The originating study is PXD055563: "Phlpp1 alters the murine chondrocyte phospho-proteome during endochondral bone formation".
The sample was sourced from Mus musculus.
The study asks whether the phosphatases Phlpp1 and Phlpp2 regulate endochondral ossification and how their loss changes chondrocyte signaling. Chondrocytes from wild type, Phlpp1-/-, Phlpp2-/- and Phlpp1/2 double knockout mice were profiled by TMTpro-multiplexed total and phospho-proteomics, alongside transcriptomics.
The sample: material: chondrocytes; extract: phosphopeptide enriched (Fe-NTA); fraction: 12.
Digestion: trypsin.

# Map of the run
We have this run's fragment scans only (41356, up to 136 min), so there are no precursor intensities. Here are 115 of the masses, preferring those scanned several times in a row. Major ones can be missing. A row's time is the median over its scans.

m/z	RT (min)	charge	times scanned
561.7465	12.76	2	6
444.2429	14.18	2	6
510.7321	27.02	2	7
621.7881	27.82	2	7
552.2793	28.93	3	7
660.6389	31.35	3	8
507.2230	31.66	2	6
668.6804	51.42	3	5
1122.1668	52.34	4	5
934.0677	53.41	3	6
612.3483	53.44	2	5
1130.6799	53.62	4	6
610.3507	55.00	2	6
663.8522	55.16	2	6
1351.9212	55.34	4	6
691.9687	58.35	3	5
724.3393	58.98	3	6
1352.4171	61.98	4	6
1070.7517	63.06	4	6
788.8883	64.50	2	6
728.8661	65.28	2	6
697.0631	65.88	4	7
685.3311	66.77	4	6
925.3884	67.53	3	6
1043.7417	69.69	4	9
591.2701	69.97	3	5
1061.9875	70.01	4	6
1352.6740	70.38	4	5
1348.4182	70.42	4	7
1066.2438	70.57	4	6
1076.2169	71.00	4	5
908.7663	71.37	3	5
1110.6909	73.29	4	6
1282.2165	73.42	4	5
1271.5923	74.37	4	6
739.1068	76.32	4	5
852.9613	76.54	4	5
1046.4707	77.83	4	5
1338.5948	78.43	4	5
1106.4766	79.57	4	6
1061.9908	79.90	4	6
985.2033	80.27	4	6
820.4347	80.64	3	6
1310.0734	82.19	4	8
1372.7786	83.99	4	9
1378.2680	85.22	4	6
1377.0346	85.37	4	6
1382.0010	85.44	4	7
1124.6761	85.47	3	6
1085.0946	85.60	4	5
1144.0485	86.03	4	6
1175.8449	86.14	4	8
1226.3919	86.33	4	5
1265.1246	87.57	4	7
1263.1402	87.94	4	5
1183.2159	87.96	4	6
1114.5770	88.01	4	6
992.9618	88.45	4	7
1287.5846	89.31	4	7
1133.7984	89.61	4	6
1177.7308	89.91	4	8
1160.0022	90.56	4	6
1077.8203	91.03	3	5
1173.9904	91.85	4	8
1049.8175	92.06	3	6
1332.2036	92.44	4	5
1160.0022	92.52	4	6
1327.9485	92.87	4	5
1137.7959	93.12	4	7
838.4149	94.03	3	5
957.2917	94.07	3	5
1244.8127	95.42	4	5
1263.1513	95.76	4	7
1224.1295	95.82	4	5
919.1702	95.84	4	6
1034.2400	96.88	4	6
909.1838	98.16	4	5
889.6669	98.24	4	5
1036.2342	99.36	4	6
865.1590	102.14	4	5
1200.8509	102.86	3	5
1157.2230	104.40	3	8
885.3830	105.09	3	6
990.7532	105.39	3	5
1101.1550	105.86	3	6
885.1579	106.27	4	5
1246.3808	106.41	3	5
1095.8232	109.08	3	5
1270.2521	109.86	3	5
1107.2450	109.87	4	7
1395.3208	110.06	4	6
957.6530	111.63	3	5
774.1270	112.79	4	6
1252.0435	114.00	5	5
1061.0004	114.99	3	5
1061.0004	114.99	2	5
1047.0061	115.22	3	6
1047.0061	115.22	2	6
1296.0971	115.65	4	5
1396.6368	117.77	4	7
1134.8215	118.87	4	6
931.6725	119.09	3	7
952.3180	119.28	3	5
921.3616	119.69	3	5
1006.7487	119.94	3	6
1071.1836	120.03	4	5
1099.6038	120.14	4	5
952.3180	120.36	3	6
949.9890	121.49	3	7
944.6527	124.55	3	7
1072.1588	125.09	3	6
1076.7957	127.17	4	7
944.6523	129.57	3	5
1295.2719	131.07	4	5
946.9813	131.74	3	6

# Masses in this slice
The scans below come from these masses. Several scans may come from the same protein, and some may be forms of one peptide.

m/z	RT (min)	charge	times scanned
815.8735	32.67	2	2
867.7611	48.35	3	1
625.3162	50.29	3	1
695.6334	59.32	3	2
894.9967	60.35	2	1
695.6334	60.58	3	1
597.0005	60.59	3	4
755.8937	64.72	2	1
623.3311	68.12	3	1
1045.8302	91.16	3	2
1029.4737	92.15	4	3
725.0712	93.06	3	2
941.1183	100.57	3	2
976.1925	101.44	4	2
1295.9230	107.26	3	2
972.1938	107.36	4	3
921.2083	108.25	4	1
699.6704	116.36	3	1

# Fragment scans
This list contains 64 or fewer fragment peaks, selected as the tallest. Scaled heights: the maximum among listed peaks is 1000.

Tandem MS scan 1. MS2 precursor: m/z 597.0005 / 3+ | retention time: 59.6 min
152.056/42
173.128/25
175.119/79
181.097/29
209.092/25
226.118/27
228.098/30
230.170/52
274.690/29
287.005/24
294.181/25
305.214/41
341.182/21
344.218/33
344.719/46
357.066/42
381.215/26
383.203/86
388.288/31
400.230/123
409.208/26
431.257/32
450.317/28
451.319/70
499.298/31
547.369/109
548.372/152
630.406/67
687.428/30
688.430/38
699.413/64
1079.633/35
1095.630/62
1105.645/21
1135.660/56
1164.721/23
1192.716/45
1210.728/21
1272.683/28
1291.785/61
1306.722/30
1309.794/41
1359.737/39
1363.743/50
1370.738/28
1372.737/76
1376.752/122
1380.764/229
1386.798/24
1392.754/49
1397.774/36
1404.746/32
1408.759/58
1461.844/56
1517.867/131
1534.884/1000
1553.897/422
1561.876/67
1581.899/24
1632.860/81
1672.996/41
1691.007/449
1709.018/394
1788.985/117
Matched peaks: 175.119 -> y1 +R, 400.230 -> y3 +PQ, 499.298 -> y4 +V, 699.413 -> y6 +SL, 383.203 -> y3-17, 431.257 -> b2-98, 1079.633 -> b5-98, 1192.716 -> b6-98, 1272.683 -> b6-18, 1291.785 -> b7-98, 1372.737 -> b7-17, 1788.985 -> parent, 305.214 -> intact tag
First choice: (+304.21)-GS(+79.97)K(+304.21)ESLVPQR, probability 90%
From: Serine/threonine-protein kinase LATS1 (Lats1, Q8BYR2)

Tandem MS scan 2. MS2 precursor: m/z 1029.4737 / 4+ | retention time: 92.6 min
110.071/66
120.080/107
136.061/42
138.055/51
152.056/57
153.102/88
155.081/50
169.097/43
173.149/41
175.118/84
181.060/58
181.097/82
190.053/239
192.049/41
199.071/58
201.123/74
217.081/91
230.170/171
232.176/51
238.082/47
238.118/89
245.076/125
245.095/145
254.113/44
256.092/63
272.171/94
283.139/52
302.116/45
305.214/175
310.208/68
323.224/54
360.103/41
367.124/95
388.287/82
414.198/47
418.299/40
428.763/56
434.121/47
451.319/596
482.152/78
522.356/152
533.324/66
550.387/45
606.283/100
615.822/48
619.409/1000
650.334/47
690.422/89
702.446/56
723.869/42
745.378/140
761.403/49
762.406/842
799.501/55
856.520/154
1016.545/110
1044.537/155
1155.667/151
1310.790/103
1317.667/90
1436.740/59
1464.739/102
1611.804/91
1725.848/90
Matched peaks: 451.319 -> y1 +K(+304.21), 522.356 -> y2 +A, 619.409 -> y3 +P, 310.208 -> y3(2+), 762.406 -> b4, 1044.537 -> b7 +PGQ, 615.822 -> b9(2+) +VS, 1317.667 -> b10 +S, 1464.739 -> b11 +F, 1611.804 -> b12 +F, 1725.848 -> b13 +N, 702.446 -> y4-64, 799.501 -> y5-64, 856.520 -> y6-64, 745.378 -> b4-17, 650.334 -> b10-18(2+), 723.869 -> b11-18(2+), 1016.545 -> a7, 1436.740 -> a11, 155.081 -> internal PG, 169.097 -> internal PA, 199.071 -> internal SE-18, 217.081 -> internal SE, 245.076 -> internal ED, 245.095 -> internal PM(+15.99), 283.139 -> internal PGQ, 302.116 -> internal GPM(+15.99), 360.103 -> internal DED, 120.080 -> imm(F), 305.214 -> intact tag
First choice: (+304.21)-GREDPGQVSSFFNSEEAES(+79.97)GEDEDIVGPM(+15.99)PAK(+304.21), probability 50%; or (+304.21)-GREDPGQVSSFFNS(+79.97)EEAESGEDEDIVGPM(+15.99)PAK(+304.21), probability 40%
The fragments leave the site open.
From: GPALPP motifs-containing protein 1 (Gpalpp1, Q69ZC8)

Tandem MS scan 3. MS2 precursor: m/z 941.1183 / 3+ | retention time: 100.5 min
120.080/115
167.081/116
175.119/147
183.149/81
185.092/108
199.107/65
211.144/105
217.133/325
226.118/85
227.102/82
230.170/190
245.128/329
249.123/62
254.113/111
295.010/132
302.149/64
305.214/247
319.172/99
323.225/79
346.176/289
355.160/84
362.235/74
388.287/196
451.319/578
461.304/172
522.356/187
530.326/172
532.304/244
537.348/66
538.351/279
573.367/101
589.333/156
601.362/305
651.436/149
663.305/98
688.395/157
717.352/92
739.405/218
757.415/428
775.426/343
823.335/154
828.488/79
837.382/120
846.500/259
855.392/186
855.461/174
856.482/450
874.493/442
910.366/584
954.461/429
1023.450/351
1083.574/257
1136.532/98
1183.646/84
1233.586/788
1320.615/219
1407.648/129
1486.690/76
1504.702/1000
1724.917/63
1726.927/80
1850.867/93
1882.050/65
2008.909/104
Matched peaks: 175.119 -> y1 +R, 319.172 -> y3 +GS, 663.305 -> y6 +SQE, 823.335 -> y7 +C(+57.02), 910.366 -> y8 +S, 1023.450 -> y9 +L, 1136.532 -> y10 +L, 1233.586 -> y11 +P, 1320.615 -> y12 +S, 1407.648 -> y13 +S, 1504.702 -> y14 +P, 362.235 -> b1 +(+304.21)-G, 461.304 -> b2 +V, 1486.690 -> y14-18, 530.326 -> b3-98, 601.362 -> b4-98, 688.395 -> b5-98, 775.426 -> b6-98, 855.392 -> b6-18, 874.493 -> b7-98, 954.461 -> b7-18, 167.081 -> internal PS-18, 183.149 -> internal PL-28, 185.092 -> internal PS, 199.107 -> internal TP, 211.144 -> internal PL, 217.133 -> internal PF-28, 245.128 -> internal PF, 249.123 -> internal FT, 346.176 -> internal PFT, 120.080 -> imm(F), 305.214 -> intact tag
First choice: (+304.21)-GVS(+79.97)ASSVPFTPSSPLLSC(+57.02)SQEGSR, probability 95%; or (+304.21)-GVSAS(+79.97)SVPFTPSSPLLSC(+57.02)SQEGSR, probability 5%
The fragments leave the site open.
From: ARF GTPase-activating protein GIT1 (Git1, Q68FF6)

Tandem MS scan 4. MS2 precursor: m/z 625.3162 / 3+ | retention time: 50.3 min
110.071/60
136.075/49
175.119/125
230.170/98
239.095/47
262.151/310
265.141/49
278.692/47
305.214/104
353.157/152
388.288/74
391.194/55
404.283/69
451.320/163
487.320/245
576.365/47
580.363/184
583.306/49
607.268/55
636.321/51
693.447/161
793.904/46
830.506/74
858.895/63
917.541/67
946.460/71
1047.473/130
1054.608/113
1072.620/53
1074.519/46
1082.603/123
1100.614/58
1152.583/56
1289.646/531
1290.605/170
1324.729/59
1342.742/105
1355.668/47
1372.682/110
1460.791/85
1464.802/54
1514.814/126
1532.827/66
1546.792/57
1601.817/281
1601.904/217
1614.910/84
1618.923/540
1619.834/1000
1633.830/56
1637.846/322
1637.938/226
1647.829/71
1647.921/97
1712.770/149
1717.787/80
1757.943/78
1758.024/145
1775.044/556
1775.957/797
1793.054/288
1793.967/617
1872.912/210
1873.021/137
Matched peaks: 175.119 -> y1 +R, 262.151 -> y2 +S, 391.194 -> y3 +E, 607.268 -> y5 +SE, 1289.646 -> y11, 404.283 -> b1 +(+304.21)-V, 946.460 -> y8-17, 1074.519 -> y9-17, 636.321 -> y11-18(2+), 1372.682 -> y12-98, 487.320 -> b2-98, 1514.814 -> b11-98, 305.214 -> intact tag
First choice: (+304.21)-VT(+79.97)PTQSLRSEESR, probability 95%
From: DNA replication licensing factor MCM4 (Mcm4, P49717)

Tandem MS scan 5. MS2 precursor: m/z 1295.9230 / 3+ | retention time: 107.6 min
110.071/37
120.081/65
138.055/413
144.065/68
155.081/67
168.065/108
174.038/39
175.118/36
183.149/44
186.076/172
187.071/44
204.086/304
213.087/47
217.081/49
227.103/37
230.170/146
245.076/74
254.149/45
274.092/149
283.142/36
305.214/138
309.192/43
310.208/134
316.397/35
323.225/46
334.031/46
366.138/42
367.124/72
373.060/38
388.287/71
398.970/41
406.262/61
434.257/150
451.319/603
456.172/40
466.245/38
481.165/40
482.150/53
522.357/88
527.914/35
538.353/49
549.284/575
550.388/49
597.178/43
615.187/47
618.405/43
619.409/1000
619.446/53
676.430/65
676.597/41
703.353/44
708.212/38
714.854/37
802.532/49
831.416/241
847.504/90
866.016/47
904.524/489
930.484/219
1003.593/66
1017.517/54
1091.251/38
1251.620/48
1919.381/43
Matched peaks: 451.319 -> y1 +K(+304.21), 522.357 -> y2 +A, 619.409 -> y3 +P, 310.208 -> y3(2+), 847.504 -> y5 +PM, 904.524 -> y6 +G, 1003.593 -> y7 +V, 434.257 -> b1 +(+304.21)-E, 549.284 -> b2 +D, 703.353 -> b4 +PG, 831.416 -> b5 +Q, 930.484 -> b6 +V, 1017.517 -> b7 +S, 1251.620 -> b9 +SF, 406.262 -> a1, 155.081 -> internal PG, 187.071 -> internal GE, 213.087 -> internal DP, 217.081 -> internal SE, 245.076 -> internal ED, 254.149 -> internal VGP, 283.142 -> internal PGQ, 120.081 -> imm(F), 305.214 -> intact tag
First choice: (+304.21)-EDPGQVSSFFNSEEAES(+79.97)GEDEDIVGPMPAK(+304.21), probability 40%; or (+304.21)-EDPGQVSSFFNS(+79.97)EEAESGEDEDIVGPMPAK(+304.21), probability 40%; or (+304.21)-EDPGQVSS(+79.97)FFNSEEAESGEDEDIVGPMPAK(+304.21), probability 5%
The fragments leave the site open.
From: GPALPP motifs-containing protein 1 (Gpalpp1, Q69ZC8)

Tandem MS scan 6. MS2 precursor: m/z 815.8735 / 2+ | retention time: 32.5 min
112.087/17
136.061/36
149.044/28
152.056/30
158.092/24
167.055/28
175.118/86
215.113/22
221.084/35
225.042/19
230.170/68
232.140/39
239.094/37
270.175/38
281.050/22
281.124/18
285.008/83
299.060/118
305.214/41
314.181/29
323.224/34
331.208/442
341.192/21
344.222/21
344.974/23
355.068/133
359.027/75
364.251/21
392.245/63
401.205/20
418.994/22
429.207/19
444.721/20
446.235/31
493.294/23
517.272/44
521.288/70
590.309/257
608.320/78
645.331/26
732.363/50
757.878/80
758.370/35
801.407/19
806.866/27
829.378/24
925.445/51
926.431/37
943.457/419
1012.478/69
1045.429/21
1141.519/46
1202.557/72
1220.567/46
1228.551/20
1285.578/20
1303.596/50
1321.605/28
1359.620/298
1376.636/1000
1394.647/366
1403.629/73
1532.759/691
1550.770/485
Matched peaks: 175.118 -> y1 +R, 232.140 -> y2 +G, 331.208 -> y3 +V, 446.235 -> y4 +D, 517.272 -> y5 +A, 645.331 -> y6 +Q, 732.363 -> y7 +S, 943.457 -> y9 +PN, 392.245 -> b1 +(+304.21)-S, 521.288 -> b2 +E, 158.092 -> y1-17, 215.113 -> y2-17, 314.181 -> y3-17, 429.207 -> y4-17, 829.378 -> y8-17, 925.445 -> y9-18, 926.431 -> y9-17, 1012.478 -> y10-98, 1141.519 -> y11-98, 590.309 -> b3-98, 801.407 -> b5-98, 1202.557 -> b9-98, 364.251 -> a1, 493.294 -> a2, 806.866 -> parent-18(2+), 112.087 -> imm(R-17), 305.214 -> intact tag
First choice: (+304.21)-SES(+79.97)PNSQADVGR, probability 99%
From: Serine/threonine-protein kinase LATS1 (Lats1, Q8BYR2)

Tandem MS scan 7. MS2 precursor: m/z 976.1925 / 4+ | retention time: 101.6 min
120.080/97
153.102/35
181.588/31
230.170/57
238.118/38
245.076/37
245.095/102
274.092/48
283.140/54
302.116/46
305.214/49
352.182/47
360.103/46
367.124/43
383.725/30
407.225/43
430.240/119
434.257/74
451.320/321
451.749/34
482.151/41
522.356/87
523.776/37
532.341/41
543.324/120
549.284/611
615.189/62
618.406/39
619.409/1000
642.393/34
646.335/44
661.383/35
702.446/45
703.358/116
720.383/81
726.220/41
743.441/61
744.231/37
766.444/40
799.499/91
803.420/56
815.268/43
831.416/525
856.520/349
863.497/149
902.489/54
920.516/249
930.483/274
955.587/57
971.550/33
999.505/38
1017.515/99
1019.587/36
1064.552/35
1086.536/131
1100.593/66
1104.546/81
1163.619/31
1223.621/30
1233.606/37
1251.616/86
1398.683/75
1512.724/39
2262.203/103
Matched peaks: 451.320 -> y1 +K(+304.21), 522.356 -> y2 +A, 619.409 -> y3 +P, 766.444 -> y4 +M(+15.99), 383.725 -> y4(2+), 863.497 -> y5 +P, 920.516 -> y6 +G, 1019.587 -> y7 +V, 434.257 -> b1 +(+304.21)-E, 549.284 -> b2 +D, 646.335 -> b3 +P, 703.358 -> b4 +G, 831.416 -> b5 +Q, 930.483 -> b6 +V, 1017.515 -> b7 +S, 1104.546 -> b8 +S, 1251.616 -> b9 +F, 1398.683 -> b10 +F, 1512.724 -> b11 +N, 702.446 -> y4-64, 799.499 -> y5-64, 856.520 -> y6-64, 955.587 -> y7-64, 999.505 -> b7-18, 1086.536 -> b8-18, 1233.606 -> b9-18, 803.420 -> a5, 902.489 -> a6, 1223.621 -> a9, 245.076 -> internal ED, 245.095 -> internal PM(+15.99), 283.140 -> internal PGQ, 302.116 -> internal GPM(+15.99), 360.103 -> internal DED, 120.080 -> imm(F), 305.214 -> intact tag
First choice: (+304.21)-EDPGQVSSFFNS(+79.97)EEAESGEDEDIVGPM(+15.99)PAK(+304.21), probability 50%; or (+304.21)-EDPGQVSSFFNSEEAES(+79.97)GEDEDIVGPM(+15.99)PAK(+304.21), probability 45%
The fragments leave the site open.
From: GPALPP motifs-containing protein 1 (Gpalpp1, Q69ZC8)

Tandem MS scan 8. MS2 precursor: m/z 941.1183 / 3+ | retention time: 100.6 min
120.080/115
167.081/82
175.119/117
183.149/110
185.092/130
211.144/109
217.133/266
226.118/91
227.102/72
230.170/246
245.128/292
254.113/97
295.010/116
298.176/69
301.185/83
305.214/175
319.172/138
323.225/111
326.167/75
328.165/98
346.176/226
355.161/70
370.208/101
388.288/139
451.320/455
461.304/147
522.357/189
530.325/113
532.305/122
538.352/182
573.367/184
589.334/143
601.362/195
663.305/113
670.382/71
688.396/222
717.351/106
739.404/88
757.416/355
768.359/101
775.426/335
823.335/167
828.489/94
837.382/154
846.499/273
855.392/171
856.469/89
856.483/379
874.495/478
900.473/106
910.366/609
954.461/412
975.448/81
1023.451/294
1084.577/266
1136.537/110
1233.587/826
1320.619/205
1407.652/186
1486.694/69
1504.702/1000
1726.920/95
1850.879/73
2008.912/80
Same precursor as scan 3 and at about the same time. Recurring here: that scan's y7, y8, y9, y10, y11, y12, y13 and y14.
Matched peaks: 175.119 -> y1 +R, 319.172 -> y3 +GS, 663.305 -> y6 +SQE, 823.335 -> y7 +C(+57.02), 910.366 -> y8 +S, 1023.451 -> y9 +L, 1136.537 -> y10 +L, 1233.587 -> y11 +P, 1320.619 -> y12 +S, 1407.652 -> y13 +S, 1504.702 -> y14 +P, 461.304 -> b2 +(+304.21)-GV, 1486.694 -> y14-18, 530.325 -> b3-98, 601.362 -> b4-98, 688.396 -> b5-98, 768.359 -> b5-18, 775.426 -> b6-98, 855.392 -> b6-18, 874.495 -> b7-98, 954.461 -> b7-18, 167.081 -> internal PS-18, 183.149 -> internal PL-28, 185.092 -> internal PS, 211.144 -> internal PL, 217.133 -> internal PF-28, 245.128 -> internal PF, 298.176 -> internal SPL, 328.165 -> internal PFT-18, 346.176 -> internal PFT, 120.080 -> imm(F), 305.214 -> intact tag
First choice: (+304.21)-GVS(+79.97)ASSVPFTPSSPLLSC(+57.02)SQEGSR, probability 99%
From: ARF GTPase-activating protein GIT1 (Git1, Q68FF6)

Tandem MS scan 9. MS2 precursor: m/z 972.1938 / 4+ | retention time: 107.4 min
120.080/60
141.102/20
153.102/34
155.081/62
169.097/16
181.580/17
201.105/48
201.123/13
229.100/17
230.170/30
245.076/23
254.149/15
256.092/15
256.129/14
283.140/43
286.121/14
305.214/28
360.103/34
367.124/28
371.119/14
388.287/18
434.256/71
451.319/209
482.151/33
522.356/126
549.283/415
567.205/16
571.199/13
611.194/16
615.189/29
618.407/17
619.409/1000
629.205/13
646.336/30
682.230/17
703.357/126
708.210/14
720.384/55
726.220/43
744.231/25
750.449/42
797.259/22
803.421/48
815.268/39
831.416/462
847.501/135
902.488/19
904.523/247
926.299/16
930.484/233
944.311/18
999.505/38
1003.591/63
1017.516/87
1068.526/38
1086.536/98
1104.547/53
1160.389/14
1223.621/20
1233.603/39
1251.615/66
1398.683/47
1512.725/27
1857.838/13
Matched peaks: 451.319 -> y1 +K(+304.21), 522.356 -> y2 +A, 619.409 -> y3 +P, 750.449 -> y4 +M, 847.501 -> y5 +P, 904.523 -> y6 +G, 1003.591 -> y7 +V, 434.256 -> b1 +(+304.21)-E, 549.283 -> b2 +D, 646.336 -> b3 +P, 703.357 -> b4 +G, 831.416 -> b5 +Q, 930.484 -> b6 +V, 1017.516 -> b7 +S, 1104.547 -> b8 +S, 1251.615 -> b9 +F, 1398.683 -> b10 +F, 1512.725 -> b11 +N, 1857.838 -> b14 +SEE, 999.505 -> b7-18, 1086.536 -> b8-18, 1233.603 -> b9-18, 803.421 -> a5, 902.488 -> a6, 1223.621 -> a9, 141.102 -> internal PA-28, 155.081 -> internal PG, 169.097 -> internal PA, 201.105 -> internal PM-28, 229.100 -> internal PM, 245.076 -> internal ED, 254.149 -> internal VGP, 283.140 -> internal PGQ, 286.121 -> internal GPM, 360.103 -> internal DED, 120.080 -> imm(F), 305.214 -> intact tag
First choice: (+304.21)-EDPGQVSSFFNSEEAES(+79.97)GEDEDIVGPMPAK(+304.21), probability 85%; or (+304.21)-EDPGQVSSFFNS(+79.97)EEAESGEDEDIVGPMPAK(+304.21), probability 15%
The fragments leave the site open.
From: GPALPP motifs-containing protein 1 (Gpalpp1, Q69ZC8)

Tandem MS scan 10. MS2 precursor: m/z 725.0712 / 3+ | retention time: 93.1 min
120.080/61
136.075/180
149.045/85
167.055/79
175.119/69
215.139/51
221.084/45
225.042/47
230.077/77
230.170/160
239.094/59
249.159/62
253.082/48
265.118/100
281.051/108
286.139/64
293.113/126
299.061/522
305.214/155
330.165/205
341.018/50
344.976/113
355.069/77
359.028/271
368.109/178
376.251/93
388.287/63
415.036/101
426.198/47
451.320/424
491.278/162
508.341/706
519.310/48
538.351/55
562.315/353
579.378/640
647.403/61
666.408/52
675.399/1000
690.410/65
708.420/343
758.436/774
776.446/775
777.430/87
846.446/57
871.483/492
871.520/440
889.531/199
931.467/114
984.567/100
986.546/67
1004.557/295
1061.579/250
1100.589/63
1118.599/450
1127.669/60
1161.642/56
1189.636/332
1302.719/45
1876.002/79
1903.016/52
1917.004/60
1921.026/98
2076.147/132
Matched peaks: 451.320 -> y1 +K(+304.21), 508.341 -> y2 +G, 579.378 -> y3 +A, 708.420 -> y4 +E, 871.483 -> y5 +Y, 984.567 -> y6 +I, 376.251 -> b1 +(+304.21)-A, 491.278 -> b2 +D, 562.315 -> b3 +A, 675.399 -> b4 +I, 776.446 -> b5 +T, 889.531 -> b6 +L, 1004.557 -> b7 +D, 1061.579 -> b8 +G, 1118.599 -> b9 +G, 1189.636 -> b10 +A, 1302.719 -> b11 +I, 690.410 -> y4-18, 758.436 -> b5-18, 871.520 -> b6-18, 986.546 -> b7-18, 1100.589 -> b9-18, 647.403 -> a4, 1161.642 -> a10, 215.139 -> internal IT, 230.077 -> internal DGG, 265.118 -> internal YE-28, 286.139 -> internal LDG, 293.113 -> internal YE, 330.165 -> internal TLD, 136.075 -> imm(Y), 305.214 -> intact tag
First choice: (+304.21)-ADAITLDGGAIYEAGK(+304.21), probability 99%
From: Melanotransferrin (Meltf, Q9R0R1)

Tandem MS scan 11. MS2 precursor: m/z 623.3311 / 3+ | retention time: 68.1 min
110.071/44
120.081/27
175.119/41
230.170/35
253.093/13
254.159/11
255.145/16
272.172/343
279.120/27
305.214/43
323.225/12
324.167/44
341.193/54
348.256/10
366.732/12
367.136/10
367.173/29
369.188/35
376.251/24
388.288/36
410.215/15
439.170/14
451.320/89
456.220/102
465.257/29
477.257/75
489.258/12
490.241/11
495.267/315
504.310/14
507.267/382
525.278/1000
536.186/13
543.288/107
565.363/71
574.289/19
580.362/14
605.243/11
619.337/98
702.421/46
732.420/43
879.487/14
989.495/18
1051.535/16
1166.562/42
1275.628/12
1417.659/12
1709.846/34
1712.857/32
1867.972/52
Matched peaks: 451.320 -> y1 +K(+304.21), 565.363 -> y2 +N, 702.421 -> y3 +H, 989.495 -> y6 +GDD, 376.251 -> b1 +(+304.21)-A, 504.310 -> b2 +Q, 619.337 -> b3 +D, 732.420 -> b4 +L, 879.487 -> b5 +F, 1051.535 -> b7 +GD, 1166.562 -> b8 +D, 1417.659 -> b10 +HN, 348.256 -> a1, 1867.972 -> parent, 110.071 -> imm(H), 120.081 -> imm(F), 305.214 -> intact tag
First choice: (+304.21)-AQDLFGDDHNK(+304.21), probability 99%
From: Melanotransferrin (Meltf, Q9R0R1)

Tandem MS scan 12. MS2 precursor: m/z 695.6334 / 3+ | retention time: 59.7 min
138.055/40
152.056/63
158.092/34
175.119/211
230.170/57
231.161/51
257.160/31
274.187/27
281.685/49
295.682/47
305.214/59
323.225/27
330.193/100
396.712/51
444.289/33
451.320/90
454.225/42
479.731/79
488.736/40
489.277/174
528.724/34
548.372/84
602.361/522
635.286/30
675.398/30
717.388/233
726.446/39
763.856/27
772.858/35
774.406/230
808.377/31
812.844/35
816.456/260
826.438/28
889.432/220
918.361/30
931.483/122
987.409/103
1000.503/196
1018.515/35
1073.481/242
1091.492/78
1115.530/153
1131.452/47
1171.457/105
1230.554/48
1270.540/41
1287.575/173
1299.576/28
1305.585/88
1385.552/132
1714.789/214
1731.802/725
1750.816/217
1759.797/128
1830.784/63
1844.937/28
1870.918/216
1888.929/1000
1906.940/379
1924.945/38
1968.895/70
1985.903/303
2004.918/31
Matched peaks: 175.119 -> y1 +R, 274.187 -> y2 +V, 489.277 -> y5 +GSA, 602.361 -> y6 +L, 717.388 -> y7 +D, 816.456 -> y8 +V, 931.483 -> y9 +D, 231.161 -> b1(2+) +(+304.21)-R, 295.682 -> b2(2+) +E, 987.409 -> b5 +S(+79.97)DD, 158.092 -> y1-17, 257.160 -> y2-17, 1000.503 -> y10-98, 1115.530 -> y11-98, 1230.554 -> y12-98, 330.193 -> b3-98(2+), 774.406 -> b4-98, 889.432 -> b5-98, 528.724 -> b6-98(2+), 1171.457 -> b7-98, 1385.552 -> b9-98, 305.214 -> intact tag
First choice: (+304.21)-RES(+79.97)DDS(+79.97)DVDLGSAVR, probability 99%
From: Transcription termination factor 1 (Ttf1, Q62187)

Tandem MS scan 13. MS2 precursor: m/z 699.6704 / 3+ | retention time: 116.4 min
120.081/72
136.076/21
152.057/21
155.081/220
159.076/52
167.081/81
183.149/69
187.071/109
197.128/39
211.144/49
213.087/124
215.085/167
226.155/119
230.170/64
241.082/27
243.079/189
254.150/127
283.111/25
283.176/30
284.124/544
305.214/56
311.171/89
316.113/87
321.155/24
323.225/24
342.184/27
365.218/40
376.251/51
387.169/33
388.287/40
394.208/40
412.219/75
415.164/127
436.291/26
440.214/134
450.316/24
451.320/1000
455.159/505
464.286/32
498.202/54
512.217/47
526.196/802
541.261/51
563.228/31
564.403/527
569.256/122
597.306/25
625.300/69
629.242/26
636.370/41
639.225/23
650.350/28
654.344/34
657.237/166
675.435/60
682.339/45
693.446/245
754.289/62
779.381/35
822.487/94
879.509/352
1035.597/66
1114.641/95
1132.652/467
Matched peaks: 451.320 -> y1 +K(+304.21), 564.403 -> y2 +L, 693.446 -> y3 +E, 822.487 -> y4 +E, 879.509 -> y5 +G, 1035.597 -> y7 +GV, 1132.652 -> y8 +P, 675.435 -> y3-18, 1114.641 -> y8-18, 243.079 -> b2-98, 455.159 -> b4-98, 526.196 -> b5-98, 657.237 -> b6-98, 754.289 -> b7-98, 155.081 -> internal PG, 159.076 -> internal DA-28, 183.149 -> internal PL-28, 187.071 -> internal DA, 211.144 -> internal PL, 213.087 -> internal PD, 254.150 -> internal PGV, 284.124 -> internal PDA, 311.171 -> internal PGVG, 316.113 -> internal GEE, 342.184 -> internal MPL, 365.218 -> internal PLPG, 415.164 -> internal MPDA, 440.214 -> internal PGVGE, 464.286 -> internal PLPGV, 512.217 -> internal PDAMP, 569.256 -> internal PGVGEE, 625.300 -> internal PDAMPL, 305.214 -> intact tag
First choice: (+42.01)-S(+79.97)MPDAMPLPGVGEELK(+304.21), probability 99%
From: S-adenosylhomocysteine hydrolase-like protein 1 (Ahcyl1, Q80SW1)

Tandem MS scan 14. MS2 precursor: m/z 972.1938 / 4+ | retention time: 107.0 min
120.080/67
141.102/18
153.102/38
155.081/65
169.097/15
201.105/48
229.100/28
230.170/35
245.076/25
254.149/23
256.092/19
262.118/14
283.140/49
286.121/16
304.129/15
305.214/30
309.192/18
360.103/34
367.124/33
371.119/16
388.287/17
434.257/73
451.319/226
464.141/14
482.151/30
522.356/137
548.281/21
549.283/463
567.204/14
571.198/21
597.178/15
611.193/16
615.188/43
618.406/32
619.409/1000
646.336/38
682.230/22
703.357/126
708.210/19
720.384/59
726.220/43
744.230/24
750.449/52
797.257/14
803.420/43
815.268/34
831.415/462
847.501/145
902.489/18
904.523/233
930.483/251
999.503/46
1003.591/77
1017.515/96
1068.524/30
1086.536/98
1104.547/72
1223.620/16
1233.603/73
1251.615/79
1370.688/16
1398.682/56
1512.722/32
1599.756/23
The same precursor as scan 9 and at about the same time. The peaks in common include that scan's b11, y1, y2, y3, y4, y5, y6 and y7.
Matched peaks: 451.319 -> y1 +K(+304.21), 522.356 -> y2 +A, 619.409 -> y3 +P, 750.449 -> y4 +M, 847.501 -> y5 +P, 904.523 -> y6 +G, 1003.591 -> y7 +V, 434.257 -> b1 +(+304.21)-E, 549.283 -> b2 +D, 646.336 -> b3 +P, 703.357 -> b4 +G, 831.415 -> b5 +Q, 930.483 -> b6 +V, 1017.515 -> b7 +S, 1104.547 -> b8 +S, 1251.615 -> b9 +F, 1398.682 -> b10 +F, 1512.722 -> b11 +N, 1599.756 -> b12 +S, 999.503 -> b7-18, 1086.536 -> b8-18, 1233.603 -> b9-18, 803.420 -> a5, 902.489 -> a6, 1223.620 -> a9, 1370.688 -> a10, 141.102 -> internal PA-28, 155.081 -> internal PG, 169.097 -> internal PA, 201.105 -> internal PM-28, 229.100 -> internal PM, 245.076 -> internal ED, 254.149 -> internal VGP, 262.118 -> internal FN, 283.140 -> internal PGQ, 286.121 -> internal GPM, 360.103 -> internal DED, 120.080 -> imm(F), 305.214 -> intact tag
First choice: (+304.21)-EDPGQVSSFFNSEEAES(+79.97)GEDEDIVGPMPAK(+304.21), probability 85%; or (+304.21)-EDPGQVSSFFNS(+79.97)EEAESGEDEDIVGPMPAK(+304.21), probability 10%
The fragments leave the site open.
From: GPALPP motifs-containing protein 1 (Gpalpp1, Q69ZC8)

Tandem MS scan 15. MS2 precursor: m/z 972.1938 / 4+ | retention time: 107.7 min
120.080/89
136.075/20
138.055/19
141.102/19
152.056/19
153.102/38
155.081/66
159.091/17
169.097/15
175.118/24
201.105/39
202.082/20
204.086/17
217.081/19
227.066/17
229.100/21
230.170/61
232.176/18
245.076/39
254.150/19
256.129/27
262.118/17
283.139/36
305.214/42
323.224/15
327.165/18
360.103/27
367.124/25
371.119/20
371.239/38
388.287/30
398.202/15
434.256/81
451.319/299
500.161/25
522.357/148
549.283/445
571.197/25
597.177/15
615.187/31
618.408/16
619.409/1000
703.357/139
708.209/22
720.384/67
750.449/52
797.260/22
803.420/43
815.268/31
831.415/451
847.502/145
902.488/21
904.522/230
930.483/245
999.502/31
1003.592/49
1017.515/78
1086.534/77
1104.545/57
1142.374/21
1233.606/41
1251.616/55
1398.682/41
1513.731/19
The same precursor as scan 9 and at about the same time. A modification may sit on another residue here, which would move the fragments between the two sites. Recurring here: scan 9's b10, y1, y2, y3, y4, y5, y6 and y7.
Matched peaks: 451.319 -> y1 +K(+304.21), 522.357 -> y2 +A, 619.409 -> y3 +P, 750.449 -> y4 +M, 847.502 -> y5 +P, 904.522 -> y6 +G, 1003.592 -> y7 +V, 434.256 -> b1 +(+304.21)-E, 549.283 -> b2 +D, 703.357 -> b4 +PG, 831.415 -> b5 +Q, 930.483 -> b6 +V, 1017.515 -> b7 +S, 1104.545 -> b8 +S, 1251.616 -> b9 +F, 1398.682 -> b10 +F, 999.502 -> b7-18, 1086.534 -> b8-18, 1233.606 -> b9-18, 803.420 -> a5, 902.488 -> a6, 141.102 -> internal PA-28, 155.081 -> internal PG, 169.097 -> internal PA, 201.105 -> internal PM-28, 217.081 -> internal ES, 227.066 -> internal ED-18, 229.100 -> internal PM, 245.076 -> internal ED, 254.150 -> internal VGP, 262.118 -> internal FN, 283.139 -> internal PGQ, 360.103 -> internal DED, 120.080 -> imm(F), 305.214 -> intact tag
First choice: (+304.21)-EDPGQVSSFFNS(+79.97)EEAESGEDEDIVGPMPAK(+304.21), probability 50%; or (+304.21)-EDPGQVSSFFNSEEAES(+79.97)GEDEDIVGPMPAK(+304.21), probability 50%
The fragments leave the site open.
From: GPALPP motifs-containing protein 1 (Gpalpp1, Q69ZC8)

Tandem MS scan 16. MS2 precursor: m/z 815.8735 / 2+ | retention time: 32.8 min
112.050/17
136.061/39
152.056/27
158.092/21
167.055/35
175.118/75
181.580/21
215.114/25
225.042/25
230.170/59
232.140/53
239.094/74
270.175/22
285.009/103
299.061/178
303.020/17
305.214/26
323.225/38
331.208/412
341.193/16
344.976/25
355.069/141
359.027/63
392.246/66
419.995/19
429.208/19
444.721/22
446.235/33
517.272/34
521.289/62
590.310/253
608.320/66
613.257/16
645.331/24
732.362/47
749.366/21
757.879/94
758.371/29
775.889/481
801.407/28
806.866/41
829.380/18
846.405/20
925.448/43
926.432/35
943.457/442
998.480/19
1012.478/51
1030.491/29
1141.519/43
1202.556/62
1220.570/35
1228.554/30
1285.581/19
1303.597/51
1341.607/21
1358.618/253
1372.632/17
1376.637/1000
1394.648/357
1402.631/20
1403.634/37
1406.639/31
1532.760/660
The same precursor as scan 6 and at about the same time. The peaks in common include scan 6's y1, y2, y3, y4, y5, y6, y7 and y9.
Matched peaks: 175.118 -> y1 +R, 232.140 -> y2 +G, 331.208 -> y3 +V, 446.235 -> y4 +D, 517.272 -> y5 +A, 645.331 -> y6 +Q, 732.362 -> y7 +S, 846.405 -> y8 +N, 943.457 -> y9 +P, 392.246 -> b1 +(+304.21)-S, 521.289 -> b2 +E, 158.092 -> y1-17, 215.114 -> y2-17, 429.208 -> y4-17, 829.380 -> y8-17, 925.448 -> y9-18, 926.432 -> y9-17, 1012.478 -> y10-98, 1141.519 -> y11-98, 590.310 -> b3-98, 801.407 -> b5-98, 1202.556 -> b9-98, 806.866 -> parent-18(2+), 613.257 -> internal PNSQAD, 305.214 -> intact tag
First choice: (+304.21)-SES(+79.97)PNSQADVGR, probability 99%
From: Serine/threonine-protein kinase LATS1 (Lats1, Q8BYR2)

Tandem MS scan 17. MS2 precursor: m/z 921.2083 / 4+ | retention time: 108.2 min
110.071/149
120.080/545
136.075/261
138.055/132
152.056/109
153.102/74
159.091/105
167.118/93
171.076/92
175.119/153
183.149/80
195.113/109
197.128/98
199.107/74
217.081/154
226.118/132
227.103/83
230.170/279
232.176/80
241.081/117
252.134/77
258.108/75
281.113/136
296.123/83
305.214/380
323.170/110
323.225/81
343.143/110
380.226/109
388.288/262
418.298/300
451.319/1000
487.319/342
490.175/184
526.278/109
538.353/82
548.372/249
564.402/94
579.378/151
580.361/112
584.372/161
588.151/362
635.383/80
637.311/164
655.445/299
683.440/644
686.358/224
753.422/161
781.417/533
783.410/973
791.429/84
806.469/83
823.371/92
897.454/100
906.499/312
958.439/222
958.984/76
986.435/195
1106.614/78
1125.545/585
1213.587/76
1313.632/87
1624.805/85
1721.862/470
Matched peaks: 175.119 -> y1 +R, 686.358 -> y6, 783.410 -> y7 +P, 897.454 -> y8 +N, 1125.545 -> y10 +PM, 1313.632 -> y12 +TS, 1624.805 -> y15 +PLT, 1721.862 -> y16 +P, 418.298 -> b1 +(+304.21)-I, 781.417 -> b4 +S(+79.97)PV, 487.319 -> b2-98, 584.372 -> b3-98, 683.440 -> b4-98, 753.422 -> a4, 226.118 -> internal PGA, 252.134 -> internal PPG, 323.170 -> internal PPGA, 343.143 -> internal PMN, 637.311 -> internal PPGAWQ, 136.075 -> imm(Y), 159.091 -> imm(W), 305.214 -> intact tag
First choice: (+304.21)-IS(+79.97)PVPPGAWQEGYPPPPLTTSPMNPPSQAQR, probability 90%
From: Serine/threonine-protein kinase LATS1 (Lats1, Q8BYR2)

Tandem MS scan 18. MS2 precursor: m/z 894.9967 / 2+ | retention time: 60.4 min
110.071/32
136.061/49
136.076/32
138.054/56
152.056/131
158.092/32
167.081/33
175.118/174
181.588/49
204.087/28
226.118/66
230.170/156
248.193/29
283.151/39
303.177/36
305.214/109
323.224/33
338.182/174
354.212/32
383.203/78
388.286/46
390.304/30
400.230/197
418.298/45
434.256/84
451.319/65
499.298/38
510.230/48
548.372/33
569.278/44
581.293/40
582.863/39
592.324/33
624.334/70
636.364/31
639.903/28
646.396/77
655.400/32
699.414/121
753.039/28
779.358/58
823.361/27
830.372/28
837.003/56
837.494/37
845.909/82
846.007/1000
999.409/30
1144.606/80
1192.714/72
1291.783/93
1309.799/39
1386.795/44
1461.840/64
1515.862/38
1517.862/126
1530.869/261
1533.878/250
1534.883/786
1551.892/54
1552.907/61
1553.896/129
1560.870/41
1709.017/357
The same neutral mass as scan 1, at another charge. The peaks in common include that scan's y1, y3, y4 and y6.
Matched peaks: 175.118 -> y1 +R, 303.177 -> y2 +Q, 400.230 -> y3 +P, 499.298 -> y4 +V, 699.414 -> y6 +SL, 158.092 -> y1-17, 383.203 -> y3-17, 1192.714 -> b6-98, 1291.783 -> b7-98, 646.396 -> b7-98(2+), 846.007 -> parent-98(2+), 305.214 -> intact tag
First choice: (+304.21)-GS(+79.97)K(+304.21)ESLVPQR, probability 95%
From: Serine/threonine-protein kinase LATS1 (Lats1, Q8BYR2)

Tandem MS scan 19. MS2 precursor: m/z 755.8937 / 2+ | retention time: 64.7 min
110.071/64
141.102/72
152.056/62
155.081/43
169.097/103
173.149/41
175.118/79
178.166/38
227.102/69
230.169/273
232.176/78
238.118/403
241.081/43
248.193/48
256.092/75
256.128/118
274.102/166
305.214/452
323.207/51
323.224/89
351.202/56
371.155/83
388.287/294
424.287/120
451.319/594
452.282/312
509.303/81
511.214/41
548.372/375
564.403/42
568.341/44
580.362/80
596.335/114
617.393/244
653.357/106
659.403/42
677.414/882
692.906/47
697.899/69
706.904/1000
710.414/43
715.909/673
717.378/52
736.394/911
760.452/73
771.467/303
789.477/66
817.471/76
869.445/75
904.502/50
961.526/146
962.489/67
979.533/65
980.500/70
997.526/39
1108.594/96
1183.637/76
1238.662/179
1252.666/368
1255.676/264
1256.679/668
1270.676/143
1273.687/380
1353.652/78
Matched peaks: 451.319 -> y1 +K(+304.21), 580.362 -> y2 +E, 677.414 -> y3 +P, 452.282 -> b1 +(+304.21)-F, 509.303 -> b2 +G, 596.335 -> b3 +S, 653.357 -> b4 +G, 659.403 -> y3-18, 760.452 -> y4-98, 817.471 -> y5-98, 904.502 -> y6-98, 961.526 -> y7-98, 736.394 -> b5-98, 962.489 -> b7-98, 424.287 -> a1, 568.341 -> a3, 706.904 -> parent-98(2+), 305.214 -> intact tag
First choice: (+304.21)-FGSGT(+79.97)PEK(+304.21), probability 99%
From: F-actin-uncapping protein LRRC16A (Carmil1, Q6EDY6)

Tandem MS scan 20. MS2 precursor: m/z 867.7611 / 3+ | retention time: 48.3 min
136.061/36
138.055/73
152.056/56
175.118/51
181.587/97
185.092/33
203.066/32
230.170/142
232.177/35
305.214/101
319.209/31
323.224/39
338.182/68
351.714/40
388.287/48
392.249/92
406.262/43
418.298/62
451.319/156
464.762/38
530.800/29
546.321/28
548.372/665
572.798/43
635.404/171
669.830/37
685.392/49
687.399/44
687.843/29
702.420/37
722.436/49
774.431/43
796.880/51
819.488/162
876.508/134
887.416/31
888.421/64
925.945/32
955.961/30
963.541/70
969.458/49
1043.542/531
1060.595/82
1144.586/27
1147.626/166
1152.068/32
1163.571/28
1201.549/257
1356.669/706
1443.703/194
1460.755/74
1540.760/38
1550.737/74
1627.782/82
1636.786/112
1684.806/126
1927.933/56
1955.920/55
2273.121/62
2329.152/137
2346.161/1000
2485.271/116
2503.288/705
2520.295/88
Matched peaks: 451.319 -> y1 +K(+304.21), 548.372 -> y2 +P, 635.404 -> y3 +S, 722.436 -> y4 +S, 819.488 -> y5 +P, 876.508 -> y6 +G, 963.541 -> y7 +S, 1060.595 -> y8 +P, 530.800 -> y8(2+), 1147.626 -> y9 +S, 1460.755 -> y12 +TPD, 406.262 -> b1 +(+304.21)-T, 546.321 -> b3-98, 702.420 -> b4-98, 351.714 -> b4-98(2+), 464.762 -> b6-98(2+), 1043.542 -> b7-98, 1144.586 -> b8-98, 572.798 -> b8-98(2+), 1356.669 -> b10-98, 1443.703 -> b11-98, 1540.760 -> b12-98, 1627.782 -> b13-98, 1684.806 -> b14-98, 1955.920 -> b17-98, 185.092 -> internal SP, 203.066 -> internal DS, 305.214 -> intact tag
First choice: (+304.21)-TAS(+79.97)RPEDTPDSPSGPSSPK(+304.21), probability 95%
From: F-actin-uncapping protein LRRC16A (Carmil1, Q6EDY6)

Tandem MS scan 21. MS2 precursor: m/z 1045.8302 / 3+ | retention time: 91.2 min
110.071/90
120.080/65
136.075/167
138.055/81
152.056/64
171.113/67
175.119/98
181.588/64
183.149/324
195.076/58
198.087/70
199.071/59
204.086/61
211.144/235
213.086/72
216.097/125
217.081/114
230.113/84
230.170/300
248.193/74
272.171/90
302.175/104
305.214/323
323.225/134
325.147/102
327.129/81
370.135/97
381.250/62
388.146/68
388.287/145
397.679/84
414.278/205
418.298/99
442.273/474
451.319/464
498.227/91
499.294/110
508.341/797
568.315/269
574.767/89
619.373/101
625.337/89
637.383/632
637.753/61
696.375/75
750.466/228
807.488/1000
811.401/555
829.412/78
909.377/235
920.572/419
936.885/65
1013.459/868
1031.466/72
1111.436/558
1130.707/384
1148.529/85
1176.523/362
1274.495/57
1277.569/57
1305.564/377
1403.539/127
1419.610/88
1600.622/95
Matched peaks: 451.319 -> y1 +K(+304.21), 508.341 -> y2 +G, 637.383 -> y3 +E, 750.466 -> y4 +L, 807.488 -> y5 +G, 920.572 -> y6 +L, 1130.707 -> y8 +PL, 442.273 -> b1 +(+304.21)-H, 499.294 -> b2 +G, 397.679 -> b5(2+) +S(+79.97)GA, 909.377 -> b6 +D, 1111.436 -> b8 +SD, 1274.495 -> b9 +Y, 637.753 -> b9(2+), 1403.539 -> b10 +E, 619.373 -> y3-18, 568.315 -> b3-98, 625.337 -> b4-98, 696.375 -> b5-98, 811.401 -> b6-98, 1013.459 -> b8-98, 1176.523 -> b9-98, 1305.564 -> b10-98, 1419.610 -> b11-98, 1600.622 -> b12-18, 414.278 -> a1, 171.113 -> internal LG, 183.149 -> internal PL-28, 198.087 -> internal NT-18, 211.144 -> internal PL, 213.086 -> internal DP, 216.097 -> internal NT, 230.113 -> internal TQ, 381.250 -> internal PLLG, 388.146 -> internal QSGD, 110.071 -> imm(H), 136.075 -> imm(Y), 305.214 -> intact tag
First choice: (+304.21)-HGS(+79.97)GADSDYENTQSGDPLLGLEGK(+304.21), probability 98%
From: ARF GTPase-activating protein GIT1 (Git1, Q68FF6)

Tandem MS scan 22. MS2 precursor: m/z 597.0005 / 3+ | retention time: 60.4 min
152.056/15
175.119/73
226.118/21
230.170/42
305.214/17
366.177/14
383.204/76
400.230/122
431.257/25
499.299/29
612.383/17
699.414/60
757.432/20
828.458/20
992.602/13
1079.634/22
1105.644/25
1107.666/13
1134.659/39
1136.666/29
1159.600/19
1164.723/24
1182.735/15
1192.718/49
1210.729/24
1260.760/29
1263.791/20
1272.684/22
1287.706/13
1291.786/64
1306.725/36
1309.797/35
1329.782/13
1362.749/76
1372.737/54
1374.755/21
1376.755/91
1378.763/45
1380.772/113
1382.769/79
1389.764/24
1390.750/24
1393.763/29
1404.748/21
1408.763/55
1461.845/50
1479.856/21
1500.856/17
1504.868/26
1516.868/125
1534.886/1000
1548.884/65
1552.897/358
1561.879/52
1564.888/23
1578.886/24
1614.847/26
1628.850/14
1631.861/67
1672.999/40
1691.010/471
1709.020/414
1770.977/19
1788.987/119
Same precursor as scan 1. The peaks in common include scan 1's y1, y3, y4 and y6.
Matched peaks: 175.119 -> y1 +R, 400.230 -> y3 +PQ, 499.299 -> y4 +V, 612.383 -> y5 +L, 699.414 -> y6 +S, 828.458 -> y7 +E, 1260.760 -> y8 +K(+304.21), 1389.764 -> b7, 383.204 -> y3-17, 1329.782 -> y9-98, 431.257 -> b2-98, 992.602 -> b4-98, 1079.634 -> b5-98, 1159.600 -> b5-18, 1192.718 -> b6-98, 1272.684 -> b6-18, 1291.786 -> b7-98, 1372.737 -> b7-17, 1788.987 -> parent, 305.214 -> intact tag
First choice: (+304.21)-GS(+79.97)K(+304.21)ESLVPQR, probability 99%
From: Serine/threonine-protein kinase LATS1 (Lats1, Q8BYR2)

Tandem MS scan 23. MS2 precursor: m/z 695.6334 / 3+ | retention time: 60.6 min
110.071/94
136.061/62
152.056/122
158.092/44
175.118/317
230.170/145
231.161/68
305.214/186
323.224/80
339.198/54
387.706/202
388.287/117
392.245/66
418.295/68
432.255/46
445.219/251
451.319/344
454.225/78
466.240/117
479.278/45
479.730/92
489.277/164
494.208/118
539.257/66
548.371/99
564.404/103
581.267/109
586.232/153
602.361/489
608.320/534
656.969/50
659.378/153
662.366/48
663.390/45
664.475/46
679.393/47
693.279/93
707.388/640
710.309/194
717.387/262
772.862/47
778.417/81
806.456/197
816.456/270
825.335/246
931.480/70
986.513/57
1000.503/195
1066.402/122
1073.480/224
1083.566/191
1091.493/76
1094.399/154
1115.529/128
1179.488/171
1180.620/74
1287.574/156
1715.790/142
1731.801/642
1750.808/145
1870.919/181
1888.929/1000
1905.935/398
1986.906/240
The same precursor as scan 12. The peaks in common include scan 12's b1(2+), y1, y5, y6, y7, y8 and y9.
Matched peaks: 175.118 -> y1 +R, 432.255 -> y4 +SAV, 489.277 -> y5 +G, 602.361 -> y6 +L, 717.387 -> y7 +D, 816.456 -> y8 +V, 931.480 -> y9 +D, 466.240 -> y9(2+), 231.161 -> b1(2+) +(+304.21)-R, 494.208 -> b5(2+), 158.092 -> y1-17, 1000.503 -> y10-98, 1115.529 -> y11-98, 659.378 -> b3-98, 387.706 -> b4-98(2+), 445.219 -> b5-98(2+), 586.232 -> b7-98(2+), 693.279 -> b9-98(2+), 305.214 -> intact tag
First choice: (+304.21)-RES(+79.97)DDS(+79.97)DVDLGSAVR, probability 99%
From: Transcription termination factor 1 (Ttf1, Q62187)

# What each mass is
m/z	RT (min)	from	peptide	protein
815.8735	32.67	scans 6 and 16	(+304.21)-SES(+79.97)PNSQADVGR	Lats1
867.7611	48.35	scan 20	(+304.21)-TAS(+79.97)RPEDTPDSPSGPSSPK(+304.21)	Carmil1
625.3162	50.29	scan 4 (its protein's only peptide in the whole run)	(+304.21)-VT(+79.97)PTQSLRSEESR	Mcm4 (rests on one peptide)
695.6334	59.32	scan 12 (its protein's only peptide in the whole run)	(+304.21)-RES(+79.97)DDS(+79.97)DVDLGSAVR	Ttf1 (rests on one peptide)
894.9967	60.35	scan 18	(+304.21)-GS(+79.97)K(+304.21)ESLVPQR	Lats1
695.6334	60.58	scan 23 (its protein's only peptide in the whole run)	(+304.21)-RES(+79.97)DDS(+79.97)DVDLGSAVR	Ttf1 (rests on one peptide)
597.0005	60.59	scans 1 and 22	(+304.21)-GS(+79.97)K(+304.21)ESLVPQR	Lats1
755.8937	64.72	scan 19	(+304.21)-FGSGT(+79.97)PEK(+304.21)	Carmil1
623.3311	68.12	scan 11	(+304.21)-AQDLFGDDHNK(+304.21)	Meltf
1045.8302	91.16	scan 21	(+304.21)-HGS(+79.97)GADSDYENTQSGDPLLGLEGK(+304.21)	Git1
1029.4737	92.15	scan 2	(+304.21)-GREDPGQVSSFFNSEEAES(+79.97)GEDEDIVGPM(+15.99)PAK(+304.21) (site uncertain)	Gpalpp1
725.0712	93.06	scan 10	(+304.21)-ADAITLDGGAIYEAGK(+304.21)	Meltf
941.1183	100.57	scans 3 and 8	(+304.21)-GVS(+79.97)ASSVPFTPSSPLLSC(+57.02)SQEGSR	Git1
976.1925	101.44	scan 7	(+304.21)-EDPGQVSSFFNS(+79.97)EEAESGEDEDIVGPM(+15.99)PAK(+304.21) (site uncertain)	Gpalpp1
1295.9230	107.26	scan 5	(+304.21)-EDPGQVSSFFNSEEAES(+79.97)GEDEDIVGPMPAK(+304.21) (site uncertain)	Gpalpp1
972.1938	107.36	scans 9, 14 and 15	(+304.21)-EDPGQVSSFFNSEEAES(+79.97)GEDEDIVGPMPAK(+304.21) (site uncertain)	Gpalpp1
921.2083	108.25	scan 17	(+304.21)-IS(+79.97)PVPPGAWQEGYPPPPLTTSPMNPPSQAQR	Lats1
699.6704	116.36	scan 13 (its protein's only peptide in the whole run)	(+42.01)-S(+79.97)MPDAMPLPGVGEELK(+304.21)	Ahcyl1 (rests on one peptide)

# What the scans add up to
- Scans 1, 6, 16, 17, 18 and 22: 3 peptides of Serine/threonine-protein kinase LATS1 (Lats1, Q8BYR2). These scans cover residues 180-189, 202-213 and 288-318 of its 1129 residues.
- Scans 2, 5, 7, 9, 14 and 15: 2 peptides of GPALPP motifs-containing protein 1 (Gpalpp1, Q69ZC8). These scans cover residues 128-159 of its 346 residues.
- Scans 3, 8 and 21: 2 peptides of ARF GTPase-activating protein GIT1 (Git1, Q68FF6). These scans cover residues 568-591 and 599-622 of its 770 residues.
- Scans 10 and 11: 2 peptides of Melanotransferrin (Meltf, Q9R0R1). These scans cover residues 72-87 and 645-655 of its 738 residues.
- Scans 19 and 20: 2 peptides of F-actin-uncapping protein LRRC16A (Carmil1, Q6EDY6). These scans cover residues 1225-1232 and 1279-1297 of its 1374 residues.